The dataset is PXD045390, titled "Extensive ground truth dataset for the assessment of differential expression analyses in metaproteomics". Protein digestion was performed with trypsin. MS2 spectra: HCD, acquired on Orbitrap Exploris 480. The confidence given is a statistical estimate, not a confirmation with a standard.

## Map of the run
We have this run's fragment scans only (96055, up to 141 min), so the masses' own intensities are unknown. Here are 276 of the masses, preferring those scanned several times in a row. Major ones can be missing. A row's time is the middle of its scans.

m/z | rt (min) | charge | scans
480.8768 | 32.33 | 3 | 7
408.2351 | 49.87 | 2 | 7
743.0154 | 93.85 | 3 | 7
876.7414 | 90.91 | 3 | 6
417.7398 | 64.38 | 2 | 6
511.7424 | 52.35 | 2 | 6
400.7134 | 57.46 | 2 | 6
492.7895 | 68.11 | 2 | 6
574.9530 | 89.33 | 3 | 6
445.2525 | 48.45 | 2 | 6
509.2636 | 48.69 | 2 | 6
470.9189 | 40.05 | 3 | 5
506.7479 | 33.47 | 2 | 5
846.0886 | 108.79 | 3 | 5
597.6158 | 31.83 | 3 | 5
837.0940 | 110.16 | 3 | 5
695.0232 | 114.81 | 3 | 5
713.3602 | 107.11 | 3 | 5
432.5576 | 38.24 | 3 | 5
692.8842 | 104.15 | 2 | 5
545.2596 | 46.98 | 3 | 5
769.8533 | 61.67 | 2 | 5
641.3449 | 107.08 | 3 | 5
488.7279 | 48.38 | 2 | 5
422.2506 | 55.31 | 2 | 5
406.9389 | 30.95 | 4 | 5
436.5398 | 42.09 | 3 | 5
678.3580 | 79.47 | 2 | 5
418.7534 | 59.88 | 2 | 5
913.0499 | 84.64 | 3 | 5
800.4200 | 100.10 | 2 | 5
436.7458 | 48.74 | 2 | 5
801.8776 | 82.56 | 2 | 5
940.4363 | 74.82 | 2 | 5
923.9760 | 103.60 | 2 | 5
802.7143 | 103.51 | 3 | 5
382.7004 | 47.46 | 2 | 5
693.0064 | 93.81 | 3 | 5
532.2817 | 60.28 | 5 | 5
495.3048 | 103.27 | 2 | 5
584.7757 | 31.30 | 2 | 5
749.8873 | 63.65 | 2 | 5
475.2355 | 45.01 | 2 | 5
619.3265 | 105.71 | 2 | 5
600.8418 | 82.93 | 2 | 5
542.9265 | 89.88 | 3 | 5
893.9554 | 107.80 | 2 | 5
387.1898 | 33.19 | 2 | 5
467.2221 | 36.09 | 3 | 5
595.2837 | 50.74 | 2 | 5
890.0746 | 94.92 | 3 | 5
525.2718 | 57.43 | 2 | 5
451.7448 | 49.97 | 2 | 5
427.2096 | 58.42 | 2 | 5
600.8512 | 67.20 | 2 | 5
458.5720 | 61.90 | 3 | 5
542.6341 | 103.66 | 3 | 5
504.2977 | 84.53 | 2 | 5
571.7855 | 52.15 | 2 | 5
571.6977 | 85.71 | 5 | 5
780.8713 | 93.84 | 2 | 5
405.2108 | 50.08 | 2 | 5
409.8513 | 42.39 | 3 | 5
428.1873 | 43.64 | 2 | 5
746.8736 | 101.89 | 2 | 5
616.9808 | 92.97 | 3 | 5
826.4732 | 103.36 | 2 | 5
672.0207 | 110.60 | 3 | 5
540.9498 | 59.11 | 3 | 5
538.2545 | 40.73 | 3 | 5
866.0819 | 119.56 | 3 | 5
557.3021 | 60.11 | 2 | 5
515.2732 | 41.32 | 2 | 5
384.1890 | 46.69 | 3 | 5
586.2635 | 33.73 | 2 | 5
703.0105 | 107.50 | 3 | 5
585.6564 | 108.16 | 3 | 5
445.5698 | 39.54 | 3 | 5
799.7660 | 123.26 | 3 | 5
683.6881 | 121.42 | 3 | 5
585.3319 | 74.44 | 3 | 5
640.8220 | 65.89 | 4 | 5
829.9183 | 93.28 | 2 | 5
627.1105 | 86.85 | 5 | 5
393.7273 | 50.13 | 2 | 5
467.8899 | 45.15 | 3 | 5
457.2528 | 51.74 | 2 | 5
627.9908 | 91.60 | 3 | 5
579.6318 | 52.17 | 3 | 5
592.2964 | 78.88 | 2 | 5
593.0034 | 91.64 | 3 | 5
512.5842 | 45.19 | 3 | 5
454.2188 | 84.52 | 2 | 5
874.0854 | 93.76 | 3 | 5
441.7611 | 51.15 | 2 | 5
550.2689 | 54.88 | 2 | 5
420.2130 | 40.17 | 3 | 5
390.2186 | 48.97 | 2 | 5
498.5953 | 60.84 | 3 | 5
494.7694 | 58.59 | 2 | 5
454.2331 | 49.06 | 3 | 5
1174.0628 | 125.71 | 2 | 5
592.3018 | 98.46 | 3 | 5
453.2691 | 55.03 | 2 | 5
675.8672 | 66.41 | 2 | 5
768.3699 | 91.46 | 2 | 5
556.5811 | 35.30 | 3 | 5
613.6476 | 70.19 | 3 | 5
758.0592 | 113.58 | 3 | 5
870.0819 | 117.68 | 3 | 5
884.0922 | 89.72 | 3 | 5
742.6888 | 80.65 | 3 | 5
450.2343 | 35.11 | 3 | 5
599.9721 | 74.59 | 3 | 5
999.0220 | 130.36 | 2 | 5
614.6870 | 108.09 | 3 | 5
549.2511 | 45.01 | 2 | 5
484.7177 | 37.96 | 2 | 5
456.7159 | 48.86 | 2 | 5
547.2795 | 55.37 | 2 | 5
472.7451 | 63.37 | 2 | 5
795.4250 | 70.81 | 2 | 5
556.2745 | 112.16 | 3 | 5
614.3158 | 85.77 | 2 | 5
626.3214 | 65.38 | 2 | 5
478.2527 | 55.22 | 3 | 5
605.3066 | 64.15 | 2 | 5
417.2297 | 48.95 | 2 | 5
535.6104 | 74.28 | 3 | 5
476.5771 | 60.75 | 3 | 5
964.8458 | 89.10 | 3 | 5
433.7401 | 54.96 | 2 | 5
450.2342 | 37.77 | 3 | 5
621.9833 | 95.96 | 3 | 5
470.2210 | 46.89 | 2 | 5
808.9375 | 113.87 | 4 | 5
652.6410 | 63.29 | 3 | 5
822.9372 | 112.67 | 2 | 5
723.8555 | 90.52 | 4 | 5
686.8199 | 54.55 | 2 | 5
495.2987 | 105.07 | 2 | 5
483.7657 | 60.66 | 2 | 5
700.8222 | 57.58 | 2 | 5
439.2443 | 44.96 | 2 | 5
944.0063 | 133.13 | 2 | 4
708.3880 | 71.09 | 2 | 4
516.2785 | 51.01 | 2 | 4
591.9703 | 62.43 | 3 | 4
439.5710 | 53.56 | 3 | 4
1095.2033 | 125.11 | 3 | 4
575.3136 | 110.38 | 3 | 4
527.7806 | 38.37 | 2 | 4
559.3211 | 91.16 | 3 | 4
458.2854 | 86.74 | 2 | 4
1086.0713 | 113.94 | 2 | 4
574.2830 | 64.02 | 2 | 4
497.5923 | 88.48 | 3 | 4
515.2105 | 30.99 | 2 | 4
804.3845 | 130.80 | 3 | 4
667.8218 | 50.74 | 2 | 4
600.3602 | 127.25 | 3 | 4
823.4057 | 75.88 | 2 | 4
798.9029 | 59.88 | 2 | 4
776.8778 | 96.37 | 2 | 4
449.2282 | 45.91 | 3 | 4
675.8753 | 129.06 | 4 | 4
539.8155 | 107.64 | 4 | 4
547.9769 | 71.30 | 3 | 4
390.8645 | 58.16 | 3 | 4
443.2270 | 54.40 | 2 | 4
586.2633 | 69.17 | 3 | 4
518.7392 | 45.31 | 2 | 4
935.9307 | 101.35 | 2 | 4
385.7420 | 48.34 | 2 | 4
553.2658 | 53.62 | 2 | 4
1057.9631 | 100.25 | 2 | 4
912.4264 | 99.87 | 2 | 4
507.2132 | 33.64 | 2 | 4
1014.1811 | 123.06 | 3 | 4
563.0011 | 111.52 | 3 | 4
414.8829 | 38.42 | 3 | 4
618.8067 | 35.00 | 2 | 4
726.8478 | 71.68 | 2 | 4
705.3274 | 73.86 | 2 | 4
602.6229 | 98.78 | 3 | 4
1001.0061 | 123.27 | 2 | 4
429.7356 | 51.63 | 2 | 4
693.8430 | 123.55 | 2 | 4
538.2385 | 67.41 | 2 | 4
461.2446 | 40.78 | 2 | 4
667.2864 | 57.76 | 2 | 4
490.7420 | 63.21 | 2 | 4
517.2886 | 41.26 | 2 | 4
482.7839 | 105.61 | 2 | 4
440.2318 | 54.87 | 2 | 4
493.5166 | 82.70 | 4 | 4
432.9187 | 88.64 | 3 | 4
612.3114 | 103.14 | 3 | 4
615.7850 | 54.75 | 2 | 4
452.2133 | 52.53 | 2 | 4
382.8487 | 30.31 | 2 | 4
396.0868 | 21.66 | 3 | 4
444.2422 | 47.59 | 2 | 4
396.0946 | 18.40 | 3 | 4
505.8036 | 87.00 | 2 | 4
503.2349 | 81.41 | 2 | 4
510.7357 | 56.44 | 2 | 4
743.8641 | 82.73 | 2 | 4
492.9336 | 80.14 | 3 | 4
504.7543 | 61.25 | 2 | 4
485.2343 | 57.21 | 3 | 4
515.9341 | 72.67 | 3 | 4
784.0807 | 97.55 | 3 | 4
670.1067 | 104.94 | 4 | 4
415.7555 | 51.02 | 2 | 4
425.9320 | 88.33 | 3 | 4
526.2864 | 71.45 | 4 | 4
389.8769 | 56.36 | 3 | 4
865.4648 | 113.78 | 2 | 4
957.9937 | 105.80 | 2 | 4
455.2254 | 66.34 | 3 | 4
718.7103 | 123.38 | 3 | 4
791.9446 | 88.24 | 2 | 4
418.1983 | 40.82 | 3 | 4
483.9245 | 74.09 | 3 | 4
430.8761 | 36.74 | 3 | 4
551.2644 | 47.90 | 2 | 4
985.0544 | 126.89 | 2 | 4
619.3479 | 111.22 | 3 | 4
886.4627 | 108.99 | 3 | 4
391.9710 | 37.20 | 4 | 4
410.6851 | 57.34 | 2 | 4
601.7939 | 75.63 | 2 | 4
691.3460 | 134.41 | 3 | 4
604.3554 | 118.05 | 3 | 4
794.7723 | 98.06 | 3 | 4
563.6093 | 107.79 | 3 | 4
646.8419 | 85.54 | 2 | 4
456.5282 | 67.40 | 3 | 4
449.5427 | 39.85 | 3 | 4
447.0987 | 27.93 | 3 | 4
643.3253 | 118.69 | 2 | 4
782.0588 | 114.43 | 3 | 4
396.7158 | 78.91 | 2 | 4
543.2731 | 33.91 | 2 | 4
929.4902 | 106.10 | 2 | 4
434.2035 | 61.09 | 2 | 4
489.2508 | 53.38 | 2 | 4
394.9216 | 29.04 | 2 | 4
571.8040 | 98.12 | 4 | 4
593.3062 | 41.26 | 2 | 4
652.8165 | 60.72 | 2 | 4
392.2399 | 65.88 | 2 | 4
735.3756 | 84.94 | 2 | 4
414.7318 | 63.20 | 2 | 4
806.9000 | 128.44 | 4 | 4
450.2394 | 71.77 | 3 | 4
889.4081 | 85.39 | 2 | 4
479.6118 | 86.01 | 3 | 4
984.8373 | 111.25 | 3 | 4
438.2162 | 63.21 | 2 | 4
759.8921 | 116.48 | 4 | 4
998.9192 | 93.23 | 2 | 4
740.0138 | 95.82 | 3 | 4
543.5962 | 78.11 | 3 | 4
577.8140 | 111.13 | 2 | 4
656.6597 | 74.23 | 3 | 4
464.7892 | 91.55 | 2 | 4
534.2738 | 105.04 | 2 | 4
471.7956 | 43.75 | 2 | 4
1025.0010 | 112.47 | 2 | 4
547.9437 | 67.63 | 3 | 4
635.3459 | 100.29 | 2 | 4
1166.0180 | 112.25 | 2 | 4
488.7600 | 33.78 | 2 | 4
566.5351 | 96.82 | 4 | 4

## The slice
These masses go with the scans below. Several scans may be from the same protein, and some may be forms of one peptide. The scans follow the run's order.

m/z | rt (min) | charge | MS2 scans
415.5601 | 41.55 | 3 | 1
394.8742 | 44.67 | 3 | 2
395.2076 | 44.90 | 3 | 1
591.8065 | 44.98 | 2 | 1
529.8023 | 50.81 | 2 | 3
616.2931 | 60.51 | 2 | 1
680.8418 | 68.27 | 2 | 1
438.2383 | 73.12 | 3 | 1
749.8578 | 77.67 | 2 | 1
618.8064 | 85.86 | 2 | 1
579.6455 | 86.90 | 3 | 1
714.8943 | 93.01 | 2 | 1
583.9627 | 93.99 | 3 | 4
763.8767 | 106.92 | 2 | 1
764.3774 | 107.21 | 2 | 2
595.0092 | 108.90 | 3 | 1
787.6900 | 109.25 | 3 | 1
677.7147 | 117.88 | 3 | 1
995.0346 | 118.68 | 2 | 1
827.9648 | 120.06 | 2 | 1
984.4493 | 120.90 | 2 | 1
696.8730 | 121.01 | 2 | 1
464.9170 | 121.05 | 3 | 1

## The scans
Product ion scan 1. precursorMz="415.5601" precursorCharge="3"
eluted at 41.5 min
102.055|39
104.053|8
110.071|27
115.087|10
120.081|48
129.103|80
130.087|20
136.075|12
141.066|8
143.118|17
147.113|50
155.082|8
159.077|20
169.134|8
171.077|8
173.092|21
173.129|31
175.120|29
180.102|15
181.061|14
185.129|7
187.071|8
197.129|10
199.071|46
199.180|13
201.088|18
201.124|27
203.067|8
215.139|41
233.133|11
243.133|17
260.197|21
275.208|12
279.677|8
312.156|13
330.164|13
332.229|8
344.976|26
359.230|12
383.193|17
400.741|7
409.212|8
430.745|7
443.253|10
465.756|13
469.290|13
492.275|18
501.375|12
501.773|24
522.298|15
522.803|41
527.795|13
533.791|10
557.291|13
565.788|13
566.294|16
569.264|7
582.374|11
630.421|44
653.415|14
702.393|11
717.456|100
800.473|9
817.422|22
Sequence: LESDFALHGKK (0.99)
Protein: histidine kinase (RL3453, Q1MDN6, Rhizobium johnstonii)
Peak labels: Imm-E (102.06), Imm-H (110.07), Imm-F (120.08), y1-H2O (129.10), y1-NH3 (130.09), y1 (147.11), a2 (215.14), b2 (243.13), y2 (275.21), b3-H2O (312.16), b3 (330.16), y3 (332.23), y7(2+) (400.74), y4 (469.29), y9(2+) (501.77), y10-H2O(2+) (557.29), y10(2+) (566.29), y5 (582.37), y6 (653.42), y7 (800.47)

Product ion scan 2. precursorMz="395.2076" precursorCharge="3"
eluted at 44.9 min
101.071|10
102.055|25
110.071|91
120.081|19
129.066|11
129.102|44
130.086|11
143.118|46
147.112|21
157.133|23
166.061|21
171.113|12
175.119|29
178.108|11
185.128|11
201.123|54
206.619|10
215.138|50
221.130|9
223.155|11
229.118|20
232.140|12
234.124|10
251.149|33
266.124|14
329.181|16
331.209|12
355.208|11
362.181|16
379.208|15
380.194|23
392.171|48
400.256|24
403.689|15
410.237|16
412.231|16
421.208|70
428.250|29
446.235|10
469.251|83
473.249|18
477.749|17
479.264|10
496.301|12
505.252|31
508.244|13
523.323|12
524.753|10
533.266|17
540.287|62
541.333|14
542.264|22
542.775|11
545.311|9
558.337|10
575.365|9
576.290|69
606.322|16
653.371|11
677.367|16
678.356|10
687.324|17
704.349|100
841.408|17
Sequence: VEIHQALC[Carbamidomethyl]GR isolated at M+1 (0.99)
Protein: TetR family transcriptional regulator (RL4225, Q1MBG9, Rhizobium johnstonii)
Peak labels: Imm-Q (101.07), Imm-E (102.06), Imm-H (110.07), AL-CO internal (157.13), y1 (175.12), AL internal (185.13), a2 (201.12), IH-CO internal (223.16), b2 (229.12), y2 (232.14), IH internal (251.15), HQ internal (266.12), EIH-H2O internal (362.18), IHQ internal (379.21), EIH internal (380.19), y3 (392.17), y7(2+) (421.21), y8(2+) (477.75), b4 (479.26), y4 (505.25), y9-H2O(2+) (533.27), y5 (576.29), b6 (678.36), y6-NH3 (687.32), y6 (704.35), y7 (841.41)

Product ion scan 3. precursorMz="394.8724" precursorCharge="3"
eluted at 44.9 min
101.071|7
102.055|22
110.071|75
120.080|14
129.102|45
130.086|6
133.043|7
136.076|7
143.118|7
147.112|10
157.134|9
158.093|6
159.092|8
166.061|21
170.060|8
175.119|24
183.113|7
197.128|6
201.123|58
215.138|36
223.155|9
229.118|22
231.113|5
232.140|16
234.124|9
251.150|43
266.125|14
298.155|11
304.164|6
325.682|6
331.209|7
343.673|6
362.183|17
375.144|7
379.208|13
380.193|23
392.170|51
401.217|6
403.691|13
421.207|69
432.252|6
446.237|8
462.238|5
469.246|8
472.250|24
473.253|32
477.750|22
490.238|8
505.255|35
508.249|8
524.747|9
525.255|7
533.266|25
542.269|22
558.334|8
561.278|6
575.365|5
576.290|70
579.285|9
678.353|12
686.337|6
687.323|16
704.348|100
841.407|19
Sequence: VEIHQALC[Carbamidomethyl]GR (0.99)
Protein: TetR family transcriptional regulator (RL4225, Q1MBG9, Rhizobium johnstonii)
Peak labels: Imm-Q (101.07), Imm-E (102.06), Imm-H (110.07), Imm-C(cam) (133.04), y1-NH3 (158.09), y1 (175.12), a2 (201.12), IH-CO internal (223.16), b2 (229.12), y2 (232.14), IH internal (251.15), HQ internal (266.13), b5(2+) (304.16), EIH-H2O internal (362.18), y3-NH3 (375.14), IHQ internal (379.21), EIH internal (380.19), y3 (392.17), y7(2+) (421.21), y8(2+) (477.75), y4 (505.26), EIHQ internal (508.25), y9-H2O(2+) (533.27), y9(2+) (542.27), y5 (576.29), b6 (678.35), y6-NH3 (687.32), y6 (704.35), y7 (841.41)

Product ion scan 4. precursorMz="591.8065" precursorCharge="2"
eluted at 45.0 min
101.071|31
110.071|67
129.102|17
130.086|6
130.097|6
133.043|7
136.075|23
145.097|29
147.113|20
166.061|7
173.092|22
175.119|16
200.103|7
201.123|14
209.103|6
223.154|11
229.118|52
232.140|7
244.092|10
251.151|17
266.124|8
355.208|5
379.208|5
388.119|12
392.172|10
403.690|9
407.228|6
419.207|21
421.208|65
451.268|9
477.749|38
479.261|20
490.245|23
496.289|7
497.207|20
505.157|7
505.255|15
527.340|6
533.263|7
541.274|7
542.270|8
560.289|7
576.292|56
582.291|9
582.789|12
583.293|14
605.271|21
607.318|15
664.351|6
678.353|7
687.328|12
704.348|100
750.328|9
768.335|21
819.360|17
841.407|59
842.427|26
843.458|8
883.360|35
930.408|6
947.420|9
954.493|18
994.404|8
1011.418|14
The same neutral mass as scan 3, in a different charge state and at about the same time. The peaks in common include scan 3's y3, y4, y5, y6, y7, y7(2+), y8(2+) and y9(2+).
Sequence: VEIHQALC[Carbamidomethyl]GR (0.99)
Protein: TetR family transcriptional regulator (RL4225, Q1MBG9, Rhizobium johnstonii)
Peak labels: Imm-Q (101.07), Imm-H (110.07), Imm-C(cam) (133.04), y1 (175.12), QA internal (200.10), a2 (201.12), IH-CO internal (223.15), b2 (229.12), y2 (232.14), IH internal (251.15), HQ internal (266.12), IHQ internal (379.21), y3 (392.17), y7(2+) (421.21), a4 (451.27), y8(2+) (477.75), b4 (479.26), y4 (505.26), y9-H2O(2+) (533.26), y9(2+) (542.27), y5 (576.29), p-NH3(2+) (583.29), b5 (607.32), b6 (678.35), y6-NH3 (687.33), y6 (704.35), y7 (841.41), y8 (954.49)

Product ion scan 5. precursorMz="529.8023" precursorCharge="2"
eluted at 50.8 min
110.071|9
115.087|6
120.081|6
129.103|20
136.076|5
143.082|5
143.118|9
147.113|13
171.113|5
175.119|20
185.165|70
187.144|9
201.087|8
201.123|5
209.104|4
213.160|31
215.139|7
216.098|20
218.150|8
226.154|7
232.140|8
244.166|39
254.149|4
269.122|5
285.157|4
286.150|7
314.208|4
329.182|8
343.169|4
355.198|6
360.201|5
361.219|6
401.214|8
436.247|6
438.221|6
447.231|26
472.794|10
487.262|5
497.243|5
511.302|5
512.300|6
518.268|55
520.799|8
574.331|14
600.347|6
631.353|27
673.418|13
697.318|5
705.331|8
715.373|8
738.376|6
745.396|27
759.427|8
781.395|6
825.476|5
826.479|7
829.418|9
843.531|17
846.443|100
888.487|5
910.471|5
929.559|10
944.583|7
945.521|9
Sequence: LVTNLASNAR (0.99)
Protein: histidine kinase (RL3453, Q1MDN6, Rhizobium johnstonii)
Peak labels: y1 (175.12), a2 (185.17), VT internal (201.12), b2 (213.16), TN internal (216.10), b3 (314.21), TNL internal (329.18), y3-NH3 (343.17), y3 (360.20), y4 (447.23), y5 (518.27), p-H2O(2+) (520.80), y6 (631.35), y7 (745.40), y8-NH3 (829.42), y8 (846.44), y9 (945.52)

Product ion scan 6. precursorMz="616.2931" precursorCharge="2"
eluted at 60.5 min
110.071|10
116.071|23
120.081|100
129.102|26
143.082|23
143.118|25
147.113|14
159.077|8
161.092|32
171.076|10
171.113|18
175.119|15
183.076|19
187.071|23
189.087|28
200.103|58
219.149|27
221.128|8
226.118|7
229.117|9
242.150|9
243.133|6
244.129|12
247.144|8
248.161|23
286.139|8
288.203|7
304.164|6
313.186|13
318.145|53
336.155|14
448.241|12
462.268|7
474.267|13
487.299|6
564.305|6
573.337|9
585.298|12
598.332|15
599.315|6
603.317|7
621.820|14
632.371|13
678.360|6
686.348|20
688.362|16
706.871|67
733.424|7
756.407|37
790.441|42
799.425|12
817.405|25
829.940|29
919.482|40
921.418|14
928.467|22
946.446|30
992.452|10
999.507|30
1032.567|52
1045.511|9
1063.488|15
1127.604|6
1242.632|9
Sequence: GEVEEDVGELR (0.90)
Protein: histidine kinase (RL3453, Q1MDN6, Rhizobium johnstonii)
Peak labels: a2 (159.08), y1 (175.12), b2 (187.07), b3 (286.14), y2 (288.20), y4 (474.27), y5 (573.34), y6 (688.36), y7 (817.41), y8 (946.45), y9 (1045.51)
Likely also present: STFVGIDKAEITHAETK (3+, m/z 616.32): y1 (147.11), b2 (189.09), y2 (248.16), b3 (336.16), y4 (448.24), y5 (585.30), y6 (686.35), y7 (799.43), b9 (919.48), y8 (928.47), y9 (999.51), y10 (1127.60), y11 (1242.63)

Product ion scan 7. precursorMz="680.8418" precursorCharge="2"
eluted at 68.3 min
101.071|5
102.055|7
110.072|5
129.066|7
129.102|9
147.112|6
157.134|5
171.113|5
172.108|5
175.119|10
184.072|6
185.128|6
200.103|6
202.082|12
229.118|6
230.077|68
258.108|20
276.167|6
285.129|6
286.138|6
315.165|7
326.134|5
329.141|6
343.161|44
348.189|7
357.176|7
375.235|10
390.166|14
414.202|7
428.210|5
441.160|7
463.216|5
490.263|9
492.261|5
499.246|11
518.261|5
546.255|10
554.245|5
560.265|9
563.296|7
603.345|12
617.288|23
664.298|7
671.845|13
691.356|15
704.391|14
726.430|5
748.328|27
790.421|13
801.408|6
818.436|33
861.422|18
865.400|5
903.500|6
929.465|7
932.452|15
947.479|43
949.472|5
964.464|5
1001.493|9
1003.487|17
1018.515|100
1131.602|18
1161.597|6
Sequence: NDIAENTLDVTR (0.99)
Protein: TetR family transcriptional regulator (RL4225, Q1MBG9, Rhizobium johnstonii)
Peak labels: Imm-E (102.06), IA-CO internal (157.13), y1 (175.12), IA internal (185.13), a2 (202.08), DI internal (229.12), b2 (230.08), y2 (276.17), a3 (315.17), b3-NH3 (326.13), b3 (343.16), y3 (375.24), b4 (414.20), y4 (490.26), y5 (603.35), y6 (704.39), y7-NH3 (801.41), y7 (818.44), y8-H2O (929.47), y8 (947.48), y9-NH3 (1001.49), y9 (1018.52), y10 (1131.60)

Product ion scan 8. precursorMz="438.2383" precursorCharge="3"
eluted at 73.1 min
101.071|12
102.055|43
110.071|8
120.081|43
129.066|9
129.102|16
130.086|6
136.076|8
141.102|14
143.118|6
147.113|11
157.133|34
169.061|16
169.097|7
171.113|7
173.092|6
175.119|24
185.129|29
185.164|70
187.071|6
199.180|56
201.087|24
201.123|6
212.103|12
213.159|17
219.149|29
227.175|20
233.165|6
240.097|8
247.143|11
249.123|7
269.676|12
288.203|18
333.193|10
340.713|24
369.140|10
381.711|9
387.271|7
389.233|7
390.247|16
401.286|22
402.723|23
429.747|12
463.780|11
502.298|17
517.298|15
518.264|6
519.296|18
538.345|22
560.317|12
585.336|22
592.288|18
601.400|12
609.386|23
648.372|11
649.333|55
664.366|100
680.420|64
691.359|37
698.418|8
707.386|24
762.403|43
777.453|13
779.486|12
Sequence: EGAEFVAAHIIR (0.99)
Protein: Endonuclease (RL4171, Q1MBM3, Rhizobium johnstonii)
Peak labels: a1 (102.06), Imm-H (110.07), Imm-F (120.08), b2-H2O (169.06), y1 (175.12), b2 (187.07), b3-H2O (240.10), y4(2+) (269.68), y2 (288.20), y6(2+) (340.71), b4-H2O (369.14), y7(2+) (390.25), y3 (401.29), y8(2+) (463.78), y9-H2O(2+) (519.30), y4 (538.35), y5 (609.39), y6 (680.42), y7 (779.49)

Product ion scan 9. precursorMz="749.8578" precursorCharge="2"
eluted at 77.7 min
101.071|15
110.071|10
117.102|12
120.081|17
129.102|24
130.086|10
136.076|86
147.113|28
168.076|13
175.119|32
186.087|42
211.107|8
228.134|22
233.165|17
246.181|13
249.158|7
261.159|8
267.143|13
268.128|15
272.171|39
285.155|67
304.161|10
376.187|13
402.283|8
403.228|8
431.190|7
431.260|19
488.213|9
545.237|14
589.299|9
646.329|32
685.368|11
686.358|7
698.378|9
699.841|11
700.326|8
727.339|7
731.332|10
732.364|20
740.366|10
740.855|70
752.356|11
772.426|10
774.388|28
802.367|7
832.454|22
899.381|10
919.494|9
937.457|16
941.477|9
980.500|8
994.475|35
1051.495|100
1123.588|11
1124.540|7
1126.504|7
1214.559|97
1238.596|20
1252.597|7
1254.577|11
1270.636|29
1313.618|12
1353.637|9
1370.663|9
Sequence: QGVYGGYQGWVER (0.99)
Protein: Endonuclease (RL4171, Q1MBM3, Rhizobium johnstonii)
Peak labels: a1 (101.07), Imm-Y (136.08), b2-H2O (168.08), y1 (175.12), b2 (186.09), b3-H2O (267.14), b3-NH3 (268.13), b3 (285.16), y2 (304.16), y3 (403.23), b4-NH3 (431.19), b5-NH3 (488.21), b6-NH3 (545.24), y5 (646.33), p-H2O(2+) (740.86), y6 (774.39), y7 (937.46), y8 (994.48), y9 (1051.50), y10 (1214.56), y11 (1313.62)

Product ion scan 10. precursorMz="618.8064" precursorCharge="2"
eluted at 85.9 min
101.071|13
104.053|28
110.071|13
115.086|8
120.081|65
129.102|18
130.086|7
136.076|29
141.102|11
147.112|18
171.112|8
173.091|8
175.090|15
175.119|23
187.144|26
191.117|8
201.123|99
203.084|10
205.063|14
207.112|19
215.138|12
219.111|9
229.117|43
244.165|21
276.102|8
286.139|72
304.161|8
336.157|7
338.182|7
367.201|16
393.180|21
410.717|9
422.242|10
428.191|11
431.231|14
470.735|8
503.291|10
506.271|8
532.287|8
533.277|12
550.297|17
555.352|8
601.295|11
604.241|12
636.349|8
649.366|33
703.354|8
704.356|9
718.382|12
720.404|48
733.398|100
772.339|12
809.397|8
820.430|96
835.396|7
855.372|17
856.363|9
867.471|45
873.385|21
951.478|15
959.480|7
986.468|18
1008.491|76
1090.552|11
Sequence: DLGMSPANIYR (0.99)
Protein: TetR family transcriptional regulator (RL4225, Q1MBG9, Rhizobium johnstonii)
Peak labels: Imm-M (104.05), Imm-Y (136.08), LG internal (171.11), y1 (175.12), a2 (201.12), b2 (229.12), GMS internal (276.10), b3 (286.14), y2 (338.18), y6(2+) (367.20), y7(2+) (410.72), y5 (636.35), y6 (733.40), y7 (820.43), y8 (951.48), y9 (1008.49)
Likely also present: ANM[Oxidation]RDPATLFAVQQFK (3+, m/z 618.32): y1 (147.11), y3 (422.24), y4 (550.30), y5 (649.37), y6 (720.40), b7 (772.34), y7 (867.47), b8 (873.39), b9 (986.47)

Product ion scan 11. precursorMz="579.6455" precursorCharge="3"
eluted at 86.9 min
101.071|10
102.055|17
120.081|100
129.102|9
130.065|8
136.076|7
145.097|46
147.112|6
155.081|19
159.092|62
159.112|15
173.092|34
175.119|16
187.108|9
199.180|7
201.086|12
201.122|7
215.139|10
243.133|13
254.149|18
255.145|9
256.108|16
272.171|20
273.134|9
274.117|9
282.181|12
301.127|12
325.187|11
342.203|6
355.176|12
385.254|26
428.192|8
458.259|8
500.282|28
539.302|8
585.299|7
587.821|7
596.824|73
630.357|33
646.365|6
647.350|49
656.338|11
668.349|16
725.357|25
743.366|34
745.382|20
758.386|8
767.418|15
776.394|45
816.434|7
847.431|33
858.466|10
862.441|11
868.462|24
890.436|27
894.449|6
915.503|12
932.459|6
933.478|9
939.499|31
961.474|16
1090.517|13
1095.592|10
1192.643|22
Sequence: TAWSVPGVATVENHIR (0.90)
Protein: Phospholipid binding protein (RL1884, Q1MI32, Rhizobium johnstonii)
Peak labels: Imm-E (102.06), a2 (145.10), b2-H2O (155.08), Imm-W (159.09), b2 (173.09), y1 (175.12), VPG internal (254.15), PGVA internal (325.19), b4-H2O (428.19), y4 (539.30), y11-H2O(2+) (587.82), y11(2+) (596.82), y12(2+) (646.37), y5 (668.35), b14(2+) (725.36), y6 (767.42), y7 (868.46), y8 (939.50), y10 (1095.59), y11 (1192.64)

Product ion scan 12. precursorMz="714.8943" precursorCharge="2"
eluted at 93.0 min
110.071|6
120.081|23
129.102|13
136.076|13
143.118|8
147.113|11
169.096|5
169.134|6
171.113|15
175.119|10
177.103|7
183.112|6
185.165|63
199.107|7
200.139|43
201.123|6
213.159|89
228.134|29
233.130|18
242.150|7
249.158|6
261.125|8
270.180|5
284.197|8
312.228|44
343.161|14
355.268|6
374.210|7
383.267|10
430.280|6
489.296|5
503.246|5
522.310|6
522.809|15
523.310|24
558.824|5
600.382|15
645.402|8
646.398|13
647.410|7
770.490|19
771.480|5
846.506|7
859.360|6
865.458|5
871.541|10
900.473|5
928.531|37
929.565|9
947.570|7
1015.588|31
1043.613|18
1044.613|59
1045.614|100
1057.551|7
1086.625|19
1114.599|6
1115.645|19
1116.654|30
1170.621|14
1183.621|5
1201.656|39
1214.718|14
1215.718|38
Sequence: NLDASGTGLGLAIAR (0.99)
Protein: histidine kinase (RL3453, Q1MDN6, Rhizobium johnstonii)
Peak labels: y1 (175.12), a2 (200.14), b2 (228.13), GLA internal (242.15), LGL internal (284.20), b3 (343.16), y4 (430.28), y6 (600.38), y8 (770.49), y9 (871.54), y11 (1015.59), y12 (1086.63), b13 (1183.62), y13 (1201.66)

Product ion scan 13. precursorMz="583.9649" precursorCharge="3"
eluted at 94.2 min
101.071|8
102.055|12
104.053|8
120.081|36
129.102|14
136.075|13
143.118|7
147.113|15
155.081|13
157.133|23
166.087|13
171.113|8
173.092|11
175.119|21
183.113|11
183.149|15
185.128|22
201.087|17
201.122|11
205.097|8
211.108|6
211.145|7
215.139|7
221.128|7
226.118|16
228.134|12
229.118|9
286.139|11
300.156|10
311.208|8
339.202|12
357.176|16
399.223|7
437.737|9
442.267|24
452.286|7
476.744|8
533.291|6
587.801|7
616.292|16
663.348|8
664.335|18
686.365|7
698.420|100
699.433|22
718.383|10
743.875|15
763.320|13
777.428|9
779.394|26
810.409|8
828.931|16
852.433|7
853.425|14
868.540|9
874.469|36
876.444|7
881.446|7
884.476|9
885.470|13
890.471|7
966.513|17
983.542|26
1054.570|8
Sequence: none found

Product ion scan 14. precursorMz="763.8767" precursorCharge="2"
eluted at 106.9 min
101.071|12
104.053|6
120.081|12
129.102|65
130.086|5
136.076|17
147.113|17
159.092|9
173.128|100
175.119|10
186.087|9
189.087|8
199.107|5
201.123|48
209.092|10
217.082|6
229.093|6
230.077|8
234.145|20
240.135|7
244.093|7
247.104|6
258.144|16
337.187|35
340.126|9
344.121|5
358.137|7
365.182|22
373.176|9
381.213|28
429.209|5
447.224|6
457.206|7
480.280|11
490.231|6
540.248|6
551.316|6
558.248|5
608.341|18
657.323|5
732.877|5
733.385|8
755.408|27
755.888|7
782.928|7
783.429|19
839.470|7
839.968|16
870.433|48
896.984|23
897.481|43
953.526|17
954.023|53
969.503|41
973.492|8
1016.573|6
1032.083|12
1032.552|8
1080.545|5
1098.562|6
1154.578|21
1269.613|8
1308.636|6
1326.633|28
Sequence: SLGDGQVDFGAVFSK (0.99)
Protein: Endonuclease (RL4171, Q1MBM3, Rhizobium johnstonii)
Peak labels: Imm-Q (101.07), Imm-F (120.08), y1-H2O (129.10), y1-NH3 (130.09), y1 (147.11), a2 (173.13), GQ internal (186.09), b2 (201.12), GDG internal (230.08), y2 (234.15), b3-H2O (240.14), b3 (258.14), GDGQ internal (358.14), b4 (373.18), y3 (381.21), y4 (480.28), QVDF internal (490.23), b6-H2O (540.25), y5 (551.32), b6 (558.25), y6 (608.34), b7 (657.32), y7 (755.41), y8 (870.43), y9 (969.50), y10-NH3 (1080.55), y11 (1154.58), y12 (1269.61), y13-H2O (1308.64), y13 (1326.63)

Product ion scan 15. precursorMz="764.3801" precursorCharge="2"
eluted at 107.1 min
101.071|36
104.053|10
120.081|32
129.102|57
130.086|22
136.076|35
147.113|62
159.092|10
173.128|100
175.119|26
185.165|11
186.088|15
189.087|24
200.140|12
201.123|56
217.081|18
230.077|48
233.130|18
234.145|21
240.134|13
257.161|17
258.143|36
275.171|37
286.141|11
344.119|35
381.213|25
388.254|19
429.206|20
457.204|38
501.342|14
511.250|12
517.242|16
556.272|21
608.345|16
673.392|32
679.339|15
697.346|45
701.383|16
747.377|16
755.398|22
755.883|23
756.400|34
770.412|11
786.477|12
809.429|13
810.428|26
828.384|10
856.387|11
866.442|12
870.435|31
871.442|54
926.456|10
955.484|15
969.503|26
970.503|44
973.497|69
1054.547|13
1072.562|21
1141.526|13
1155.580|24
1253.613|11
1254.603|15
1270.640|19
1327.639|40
Sequence: SLGDGQVDFGAVFSK isolated at M+1 (0.98)
Protein: Endonuclease (RL4171, Q1MBM3, Rhizobium johnstonii)
Peak labels: Imm-Q (101.07), Imm-F (120.08), y1-H2O (129.10), y1-NH3 (130.09), y1 (147.11), a2 (173.13), b2 (201.12), GDG internal (230.08), y2 (234.15), b3-H2O (240.13), b3 (258.14), LGD internal (286.14), y3 (381.21), y6 (608.35), y8 (870.44), y8 M+1 (871.44), y9 (969.50), y9 M+1 (970.50)

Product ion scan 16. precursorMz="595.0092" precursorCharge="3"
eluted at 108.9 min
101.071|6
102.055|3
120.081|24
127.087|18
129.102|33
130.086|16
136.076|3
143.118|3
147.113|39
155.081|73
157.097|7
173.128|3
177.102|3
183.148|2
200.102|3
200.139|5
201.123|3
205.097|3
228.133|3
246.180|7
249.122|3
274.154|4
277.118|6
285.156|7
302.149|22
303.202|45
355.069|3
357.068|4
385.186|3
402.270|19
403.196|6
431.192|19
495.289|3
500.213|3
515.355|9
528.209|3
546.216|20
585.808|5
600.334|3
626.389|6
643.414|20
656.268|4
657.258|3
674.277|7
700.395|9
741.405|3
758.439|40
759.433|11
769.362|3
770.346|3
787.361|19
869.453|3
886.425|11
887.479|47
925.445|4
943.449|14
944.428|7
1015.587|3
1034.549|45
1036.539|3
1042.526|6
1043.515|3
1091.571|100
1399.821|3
Sequence: GVQVPTWASQLIDLKK (0.55)
Protein: Endonuclease (RL4171, Q1MBM3, Rhizobium johnstonii), if the peptide is right
Peak labels: Imm-Q (101.07), a2 (129.10), y1-NH3 (130.09), y1 (147.11), b2 (157.10), b3 (285.16), y12(2+) (700.40)

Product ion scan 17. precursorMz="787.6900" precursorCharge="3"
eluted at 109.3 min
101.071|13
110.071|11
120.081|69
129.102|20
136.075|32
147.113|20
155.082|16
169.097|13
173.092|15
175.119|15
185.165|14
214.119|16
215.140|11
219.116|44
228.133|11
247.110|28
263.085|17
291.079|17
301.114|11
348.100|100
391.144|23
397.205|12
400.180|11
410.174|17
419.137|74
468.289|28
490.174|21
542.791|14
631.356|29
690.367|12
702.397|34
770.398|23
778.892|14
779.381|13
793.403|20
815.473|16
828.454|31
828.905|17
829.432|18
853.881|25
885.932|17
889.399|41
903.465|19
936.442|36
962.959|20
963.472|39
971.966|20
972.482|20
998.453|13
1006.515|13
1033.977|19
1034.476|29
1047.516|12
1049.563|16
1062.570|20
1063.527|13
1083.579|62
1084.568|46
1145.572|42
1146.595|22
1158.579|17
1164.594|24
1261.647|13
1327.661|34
Sequence: C[Pyro-carbamidomethyl]FGAATNTLC[Carbamidomethyl]HPQMVAQC[Carbamidomethyl]LAK (0.40)
Protein: TetR family transcriptional regulator (RL4225, Q1MBG9, Rhizobium johnstonii), if the peptide is right
Peak labels: Imm-Q (101.07), Imm-H (110.07), Imm-F (120.08), y1-H2O (129.10), y1 (147.11), a2 (263.09), b2 (291.08), b3 (348.10), a4 (391.14), b4 (419.14), b5 (490.17), y6 (690.37), y14(2+) (828.91), y15(2+) (885.93), y16(2+) (936.44), y17-H2O(2+) (962.96), y17(2+) (971.97), y10 (1145.57)

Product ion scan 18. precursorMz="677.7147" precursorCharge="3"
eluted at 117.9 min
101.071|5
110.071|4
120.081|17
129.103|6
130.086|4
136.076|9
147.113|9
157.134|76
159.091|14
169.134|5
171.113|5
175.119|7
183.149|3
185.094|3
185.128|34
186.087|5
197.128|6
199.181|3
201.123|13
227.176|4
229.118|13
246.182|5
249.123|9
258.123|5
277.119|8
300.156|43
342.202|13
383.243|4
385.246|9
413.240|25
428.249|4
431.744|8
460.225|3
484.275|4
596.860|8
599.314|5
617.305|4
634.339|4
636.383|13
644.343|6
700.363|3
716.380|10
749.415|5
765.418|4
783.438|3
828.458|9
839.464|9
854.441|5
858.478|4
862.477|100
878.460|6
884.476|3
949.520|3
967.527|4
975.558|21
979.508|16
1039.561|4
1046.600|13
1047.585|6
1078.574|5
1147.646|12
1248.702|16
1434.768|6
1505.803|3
Sequence: AIDIIAWTTALPEGPVHVK (0.99)
Protein: Phospholipid binding protein (RL1884, Q1MI32, Rhizobium johnstonii)
Peak labels: Imm-H (110.07), y1-H2O (129.10), y1-NH3 (130.09), y1 (147.11), a2 (157.13), Imm-W (159.09), PV-CO internal (169.13), b2 (185.13), PV internal (197.13), II-CO internal (199.18), ID-CO internal (201.12), II internal (227.18), ID internal (229.12), y2 (246.18), AW internal (258.12), b3 (300.16), IDI internal (342.20), y3 (383.24), a4 (385.25), b4 (413.24), y8(2+) (431.74), PEGPVH internal (617.31), y6 (636.38), y7 (765.42), b7 (783.44), y8 (862.48), b8 (884.48), b9-H2O (967.53), y9 (975.56), y10 (1046.60), y11 (1147.65), y12 (1248.70), y13 (1434.77), y14 (1505.80)

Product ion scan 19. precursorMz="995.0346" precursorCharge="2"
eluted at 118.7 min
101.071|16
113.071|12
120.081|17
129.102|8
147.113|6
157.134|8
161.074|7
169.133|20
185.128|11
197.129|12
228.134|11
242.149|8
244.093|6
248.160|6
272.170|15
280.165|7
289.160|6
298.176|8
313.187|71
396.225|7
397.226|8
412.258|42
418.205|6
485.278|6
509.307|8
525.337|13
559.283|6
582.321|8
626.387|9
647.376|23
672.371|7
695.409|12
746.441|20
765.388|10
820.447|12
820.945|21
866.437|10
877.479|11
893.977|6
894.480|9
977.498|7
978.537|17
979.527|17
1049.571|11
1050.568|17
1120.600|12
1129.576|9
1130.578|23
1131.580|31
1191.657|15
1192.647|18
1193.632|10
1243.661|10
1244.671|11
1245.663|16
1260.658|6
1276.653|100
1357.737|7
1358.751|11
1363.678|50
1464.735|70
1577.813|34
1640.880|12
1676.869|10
Sequence: AIQVLTSPEALTYLAEGGR (0.99)
Protein: Substrate-binding component of ABC transporter (pRL120679, Q1M3D7, Rhizobium johnstonii)
Peak labels: Imm-Q (101.07), a2 (157.13), b2 (185.13), QV internal (228.13), IQ internal (242.15), EGG internal (244.09), y3 (289.16), b3 (313.19), b4 (412.26), y4 (418.21), b5 (525.34), b6 (626.39), b7-H2O (695.41), y7 (765.39), y8 (866.44), y17-H2O(2+) (893.98), y17-H2O(2+) M+1 (894.48), y9 (979.53), y10 (1050.57), y12 (1276.65), y13 (1363.68), y14 (1464.74), y15 (1577.81), y16 (1676.87)
Likely also present: GMPVTNFISEEKLNEVAAATMVGGATLTK (3+, m/z 993.85): y1 (147.11), y2 (248.16), y7 (647.38), y8 (746.44), y9 (877.48), y11 (1049.57), y12 (1120.60)

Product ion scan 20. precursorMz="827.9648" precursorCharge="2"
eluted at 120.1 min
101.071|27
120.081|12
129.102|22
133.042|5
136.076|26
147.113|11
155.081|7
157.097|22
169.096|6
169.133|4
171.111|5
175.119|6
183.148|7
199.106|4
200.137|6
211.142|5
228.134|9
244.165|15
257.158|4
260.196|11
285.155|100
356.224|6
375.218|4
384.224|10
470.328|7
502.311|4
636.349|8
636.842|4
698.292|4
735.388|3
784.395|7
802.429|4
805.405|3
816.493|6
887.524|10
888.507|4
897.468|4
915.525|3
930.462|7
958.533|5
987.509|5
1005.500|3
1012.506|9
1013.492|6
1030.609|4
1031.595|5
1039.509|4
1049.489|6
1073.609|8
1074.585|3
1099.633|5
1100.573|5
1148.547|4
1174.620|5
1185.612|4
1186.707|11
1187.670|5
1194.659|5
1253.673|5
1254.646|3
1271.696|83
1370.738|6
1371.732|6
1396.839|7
Sequence: GVQVPTWASQLIDLK (0.99)
Protein: Endonuclease (RL4171, Q1MBM3, Rhizobium johnstonii)
Peak labels: Imm-Q (101.07), a2 (129.10), y1 (147.11), b2 (157.10), PT-CO internal (171.11), PT internal (199.11), VQ-CO internal (200.14), VQ internal (228.13), a3 (257.16), y2 (260.20), b3 (285.16), b4 (384.22), y11(2+) (636.35), y8 (887.52), y9 (1073.61), y11 (1271.70)

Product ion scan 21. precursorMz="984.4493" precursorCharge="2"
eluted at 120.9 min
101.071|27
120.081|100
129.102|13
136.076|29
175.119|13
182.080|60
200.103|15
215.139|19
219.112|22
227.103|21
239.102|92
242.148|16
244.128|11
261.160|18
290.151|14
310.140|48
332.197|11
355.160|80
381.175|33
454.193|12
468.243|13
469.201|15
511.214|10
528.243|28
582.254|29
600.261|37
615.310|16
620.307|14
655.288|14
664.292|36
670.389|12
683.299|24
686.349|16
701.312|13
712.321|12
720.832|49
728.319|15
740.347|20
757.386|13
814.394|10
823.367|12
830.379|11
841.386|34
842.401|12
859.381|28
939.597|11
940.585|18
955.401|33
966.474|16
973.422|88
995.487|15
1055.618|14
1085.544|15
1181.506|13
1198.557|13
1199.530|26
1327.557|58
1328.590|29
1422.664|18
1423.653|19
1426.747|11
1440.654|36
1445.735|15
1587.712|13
Sequence: none found

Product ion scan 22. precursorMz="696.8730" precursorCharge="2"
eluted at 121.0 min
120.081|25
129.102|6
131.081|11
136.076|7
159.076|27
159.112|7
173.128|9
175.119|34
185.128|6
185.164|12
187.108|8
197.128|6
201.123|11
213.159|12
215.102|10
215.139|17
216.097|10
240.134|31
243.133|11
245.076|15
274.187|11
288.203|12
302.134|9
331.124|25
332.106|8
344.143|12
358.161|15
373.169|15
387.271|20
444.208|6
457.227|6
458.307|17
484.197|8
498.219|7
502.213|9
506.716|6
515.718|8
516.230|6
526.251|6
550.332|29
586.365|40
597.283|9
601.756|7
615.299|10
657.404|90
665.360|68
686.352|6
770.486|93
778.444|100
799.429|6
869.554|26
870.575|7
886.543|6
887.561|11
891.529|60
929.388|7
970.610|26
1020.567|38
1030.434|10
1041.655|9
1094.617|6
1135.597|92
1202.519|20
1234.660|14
Sequence: ASVDELIDYVIR (0.99)
Protein: TetR family transcriptional regulator (RL4225, Q1MBG9, Rhizobium johnstonii)
Peak labels: a2 (131.08), Imm-Y (136.08), b2 (159.08), SV-CO internal (159.11), y1 (175.12), VI-CO internal (185.16), SV internal (187.11), VI internal (213.16), VD internal (215.10), EL-CO internal (215.14), b3-H2O (240.13), EL internal (243.13), DE internal (245.08), y2 (288.20), SVD internal (302.13), VDE internal (344.14), DEL internal (358.16), b4 (373.17), y3 (387.27), VDEL internal (457.23), b5-H2O (484.20), b5 (502.21), y4 (550.33), b6-H2O (597.28), b6 (615.30), y5 (665.36), y6 (778.44), y7 (891.53), y8 (1020.57), y9 (1135.60), y10 (1234.66)
Likely also present: TNDIAGDGTTTATVLAQAIVR (3+, m/z 696.70): b2 (216.10), y2 (274.19), b3 (331.12), b4 (444.21), y4 (458.31), y5 (586.37), y6 (657.40), y7 (770.49), y8 (869.55)

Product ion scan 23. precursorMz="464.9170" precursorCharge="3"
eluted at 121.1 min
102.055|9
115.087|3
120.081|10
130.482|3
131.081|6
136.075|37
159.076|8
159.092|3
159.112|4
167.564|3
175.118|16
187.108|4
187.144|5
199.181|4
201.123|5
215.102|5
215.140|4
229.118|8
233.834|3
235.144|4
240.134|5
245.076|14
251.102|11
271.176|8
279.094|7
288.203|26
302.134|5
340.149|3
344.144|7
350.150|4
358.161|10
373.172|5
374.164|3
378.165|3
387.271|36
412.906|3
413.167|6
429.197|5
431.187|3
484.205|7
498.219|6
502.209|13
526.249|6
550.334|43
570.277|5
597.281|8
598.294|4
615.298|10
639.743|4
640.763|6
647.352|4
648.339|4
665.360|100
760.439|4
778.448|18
The same neutral mass as scan 22, at another charge and at about the same time. The peaks in common include scan 22's b5, b6, y1, y2, y3, y4, y5 and y6.
Sequence: ASVDELIDYVIR (0.99)
Protein: TetR family transcriptional regulator (RL4225, Q1MBG9, Rhizobium johnstonii)
Peak labels: Imm-E (102.06), a2 (131.08), Imm-Y (136.08), b2 (159.08), SV-CO internal (159.11), y1 (175.12), SV internal (187.11), ID-CO internal (201.12), VD internal (215.10), ID internal (229.12), b3-H2O (240.13), DE internal (245.08), y2-NH3 (271.18), y2 (288.20), SVD internal (302.13), DEL-H2O internal (340.15), VDE internal (344.14), DEL internal (358.16), b4 (373.17), DYV internal (378.17), y3 (387.27), b5-H2O (484.21), b5 (502.21), y4 (550.33), b6-H2O (597.28), b6 (615.30), y5-H2O (647.35), y5-NH3 (648.34), y5 (665.36), y6-H2O (760.44), y6 (778.45)

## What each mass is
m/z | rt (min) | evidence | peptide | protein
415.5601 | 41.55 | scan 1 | LESDFALHGKK | histidine kinase (Q1MDN6)
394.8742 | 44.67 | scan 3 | VEIHQALC[Carbamidomethyl]GR | TetR family transcriptional regulator (Q1MBG9)
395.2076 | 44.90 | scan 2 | VEIHQALC[Carbamidomethyl]GR isolated at M+1 | TetR family transcriptional regulator (Q1MBG9)
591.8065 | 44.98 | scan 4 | VEIHQALC[Carbamidomethyl]GR | TetR family transcriptional regulator (Q1MBG9)
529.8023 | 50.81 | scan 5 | LVTNLASNAR | histidine kinase (Q1MDN6)
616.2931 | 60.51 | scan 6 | GEVEEDVGELR | histidine kinase (Q1MDN6)
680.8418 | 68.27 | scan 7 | NDIAENTLDVTR | TetR family transcriptional regulator (Q1MBG9)
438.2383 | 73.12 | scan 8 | EGAEFVAAHIIR | Endonuclease (Q1MBM3)
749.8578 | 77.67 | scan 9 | QGVYGGYQGWVER | Endonuclease (Q1MBM3)
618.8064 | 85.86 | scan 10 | DLGMSPANIYR | TetR family transcriptional regulator (Q1MBG9)
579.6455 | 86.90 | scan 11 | TAWSVPGVATVENHIR | Phospholipid binding protein (Q1MI32)
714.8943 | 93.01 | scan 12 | NLDASGTGLGLAIAR | histidine kinase (Q1MDN6)
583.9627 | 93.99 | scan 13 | not assigned | -
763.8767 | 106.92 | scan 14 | SLGDGQVDFGAVFSK | Endonuclease (Q1MBM3)
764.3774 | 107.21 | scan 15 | SLGDGQVDFGAVFSK isolated at M+1 | Endonuclease (Q1MBM3)
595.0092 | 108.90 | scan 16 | GVQVPTWASQLIDLKK (uncertain) | Endonuclease (Q1MBM3), if the peptide is right
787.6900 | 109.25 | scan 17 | C[Pyro-carbamidomethyl]FGAATNTLC[Carbamidomethyl]HPQMVAQC[Carbamidomethyl]LAK (only a guess) | TetR family transcriptional regulator (Q1MBG9), if the peptide is right
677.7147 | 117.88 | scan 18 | AIDIIAWTTALPEGPVHVK | Phospholipid binding protein (Q1MI32)
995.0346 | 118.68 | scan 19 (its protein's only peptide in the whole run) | AIQVLTSPEALTYLAEGGR | Substrate-binding component of ABC transporter (Q1M3D7) (rests on one peptide)
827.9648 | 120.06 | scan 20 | GVQVPTWASQLIDLK | Endonuclease (Q1MBM3)
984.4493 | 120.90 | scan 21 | not assigned | -
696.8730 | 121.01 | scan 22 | ASVDELIDYVIR | TetR family transcriptional regulator (Q1MBG9)
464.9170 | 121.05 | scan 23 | ASVDELIDYVIR | TetR family transcriptional regulator (Q1MBG9)

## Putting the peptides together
- Scans 1, 5, 6 and 12: 4 peptides of histidine kinase (RL3453, Q1MDN6, Rhizobium johnstonii). These scans cover residues 310-320, 328-338, 359-368 and 416-430 of its 458 residues.
- Scans 2, 3, 4, 7, 10, 22 and 23: 4 peptides of TetR family transcriptional regulator (RL4225, Q1MBG9, Rhizobium johnstonii). These scans cover residues 2-13, 44-54, 60-69 and 187-198 of its 202 residues. Scan 17 may belong here too.
- Scans 8, 9, 14, 15 and 20: 4 peptides of Endonuclease (RL4171, Q1MBM3, Rhizobium johnstonii). These scans cover residues 38-52, 255-267, 273-287 and 314-325 of its 350 residues. Scan 16 may belong here too.
- Scans 11 and 18: 2 peptides of Phospholipid binding protein (RL1884, Q1MI32, Rhizobium johnstonii). These scans cover residues 85-103 and 198-213 of its 215 residues.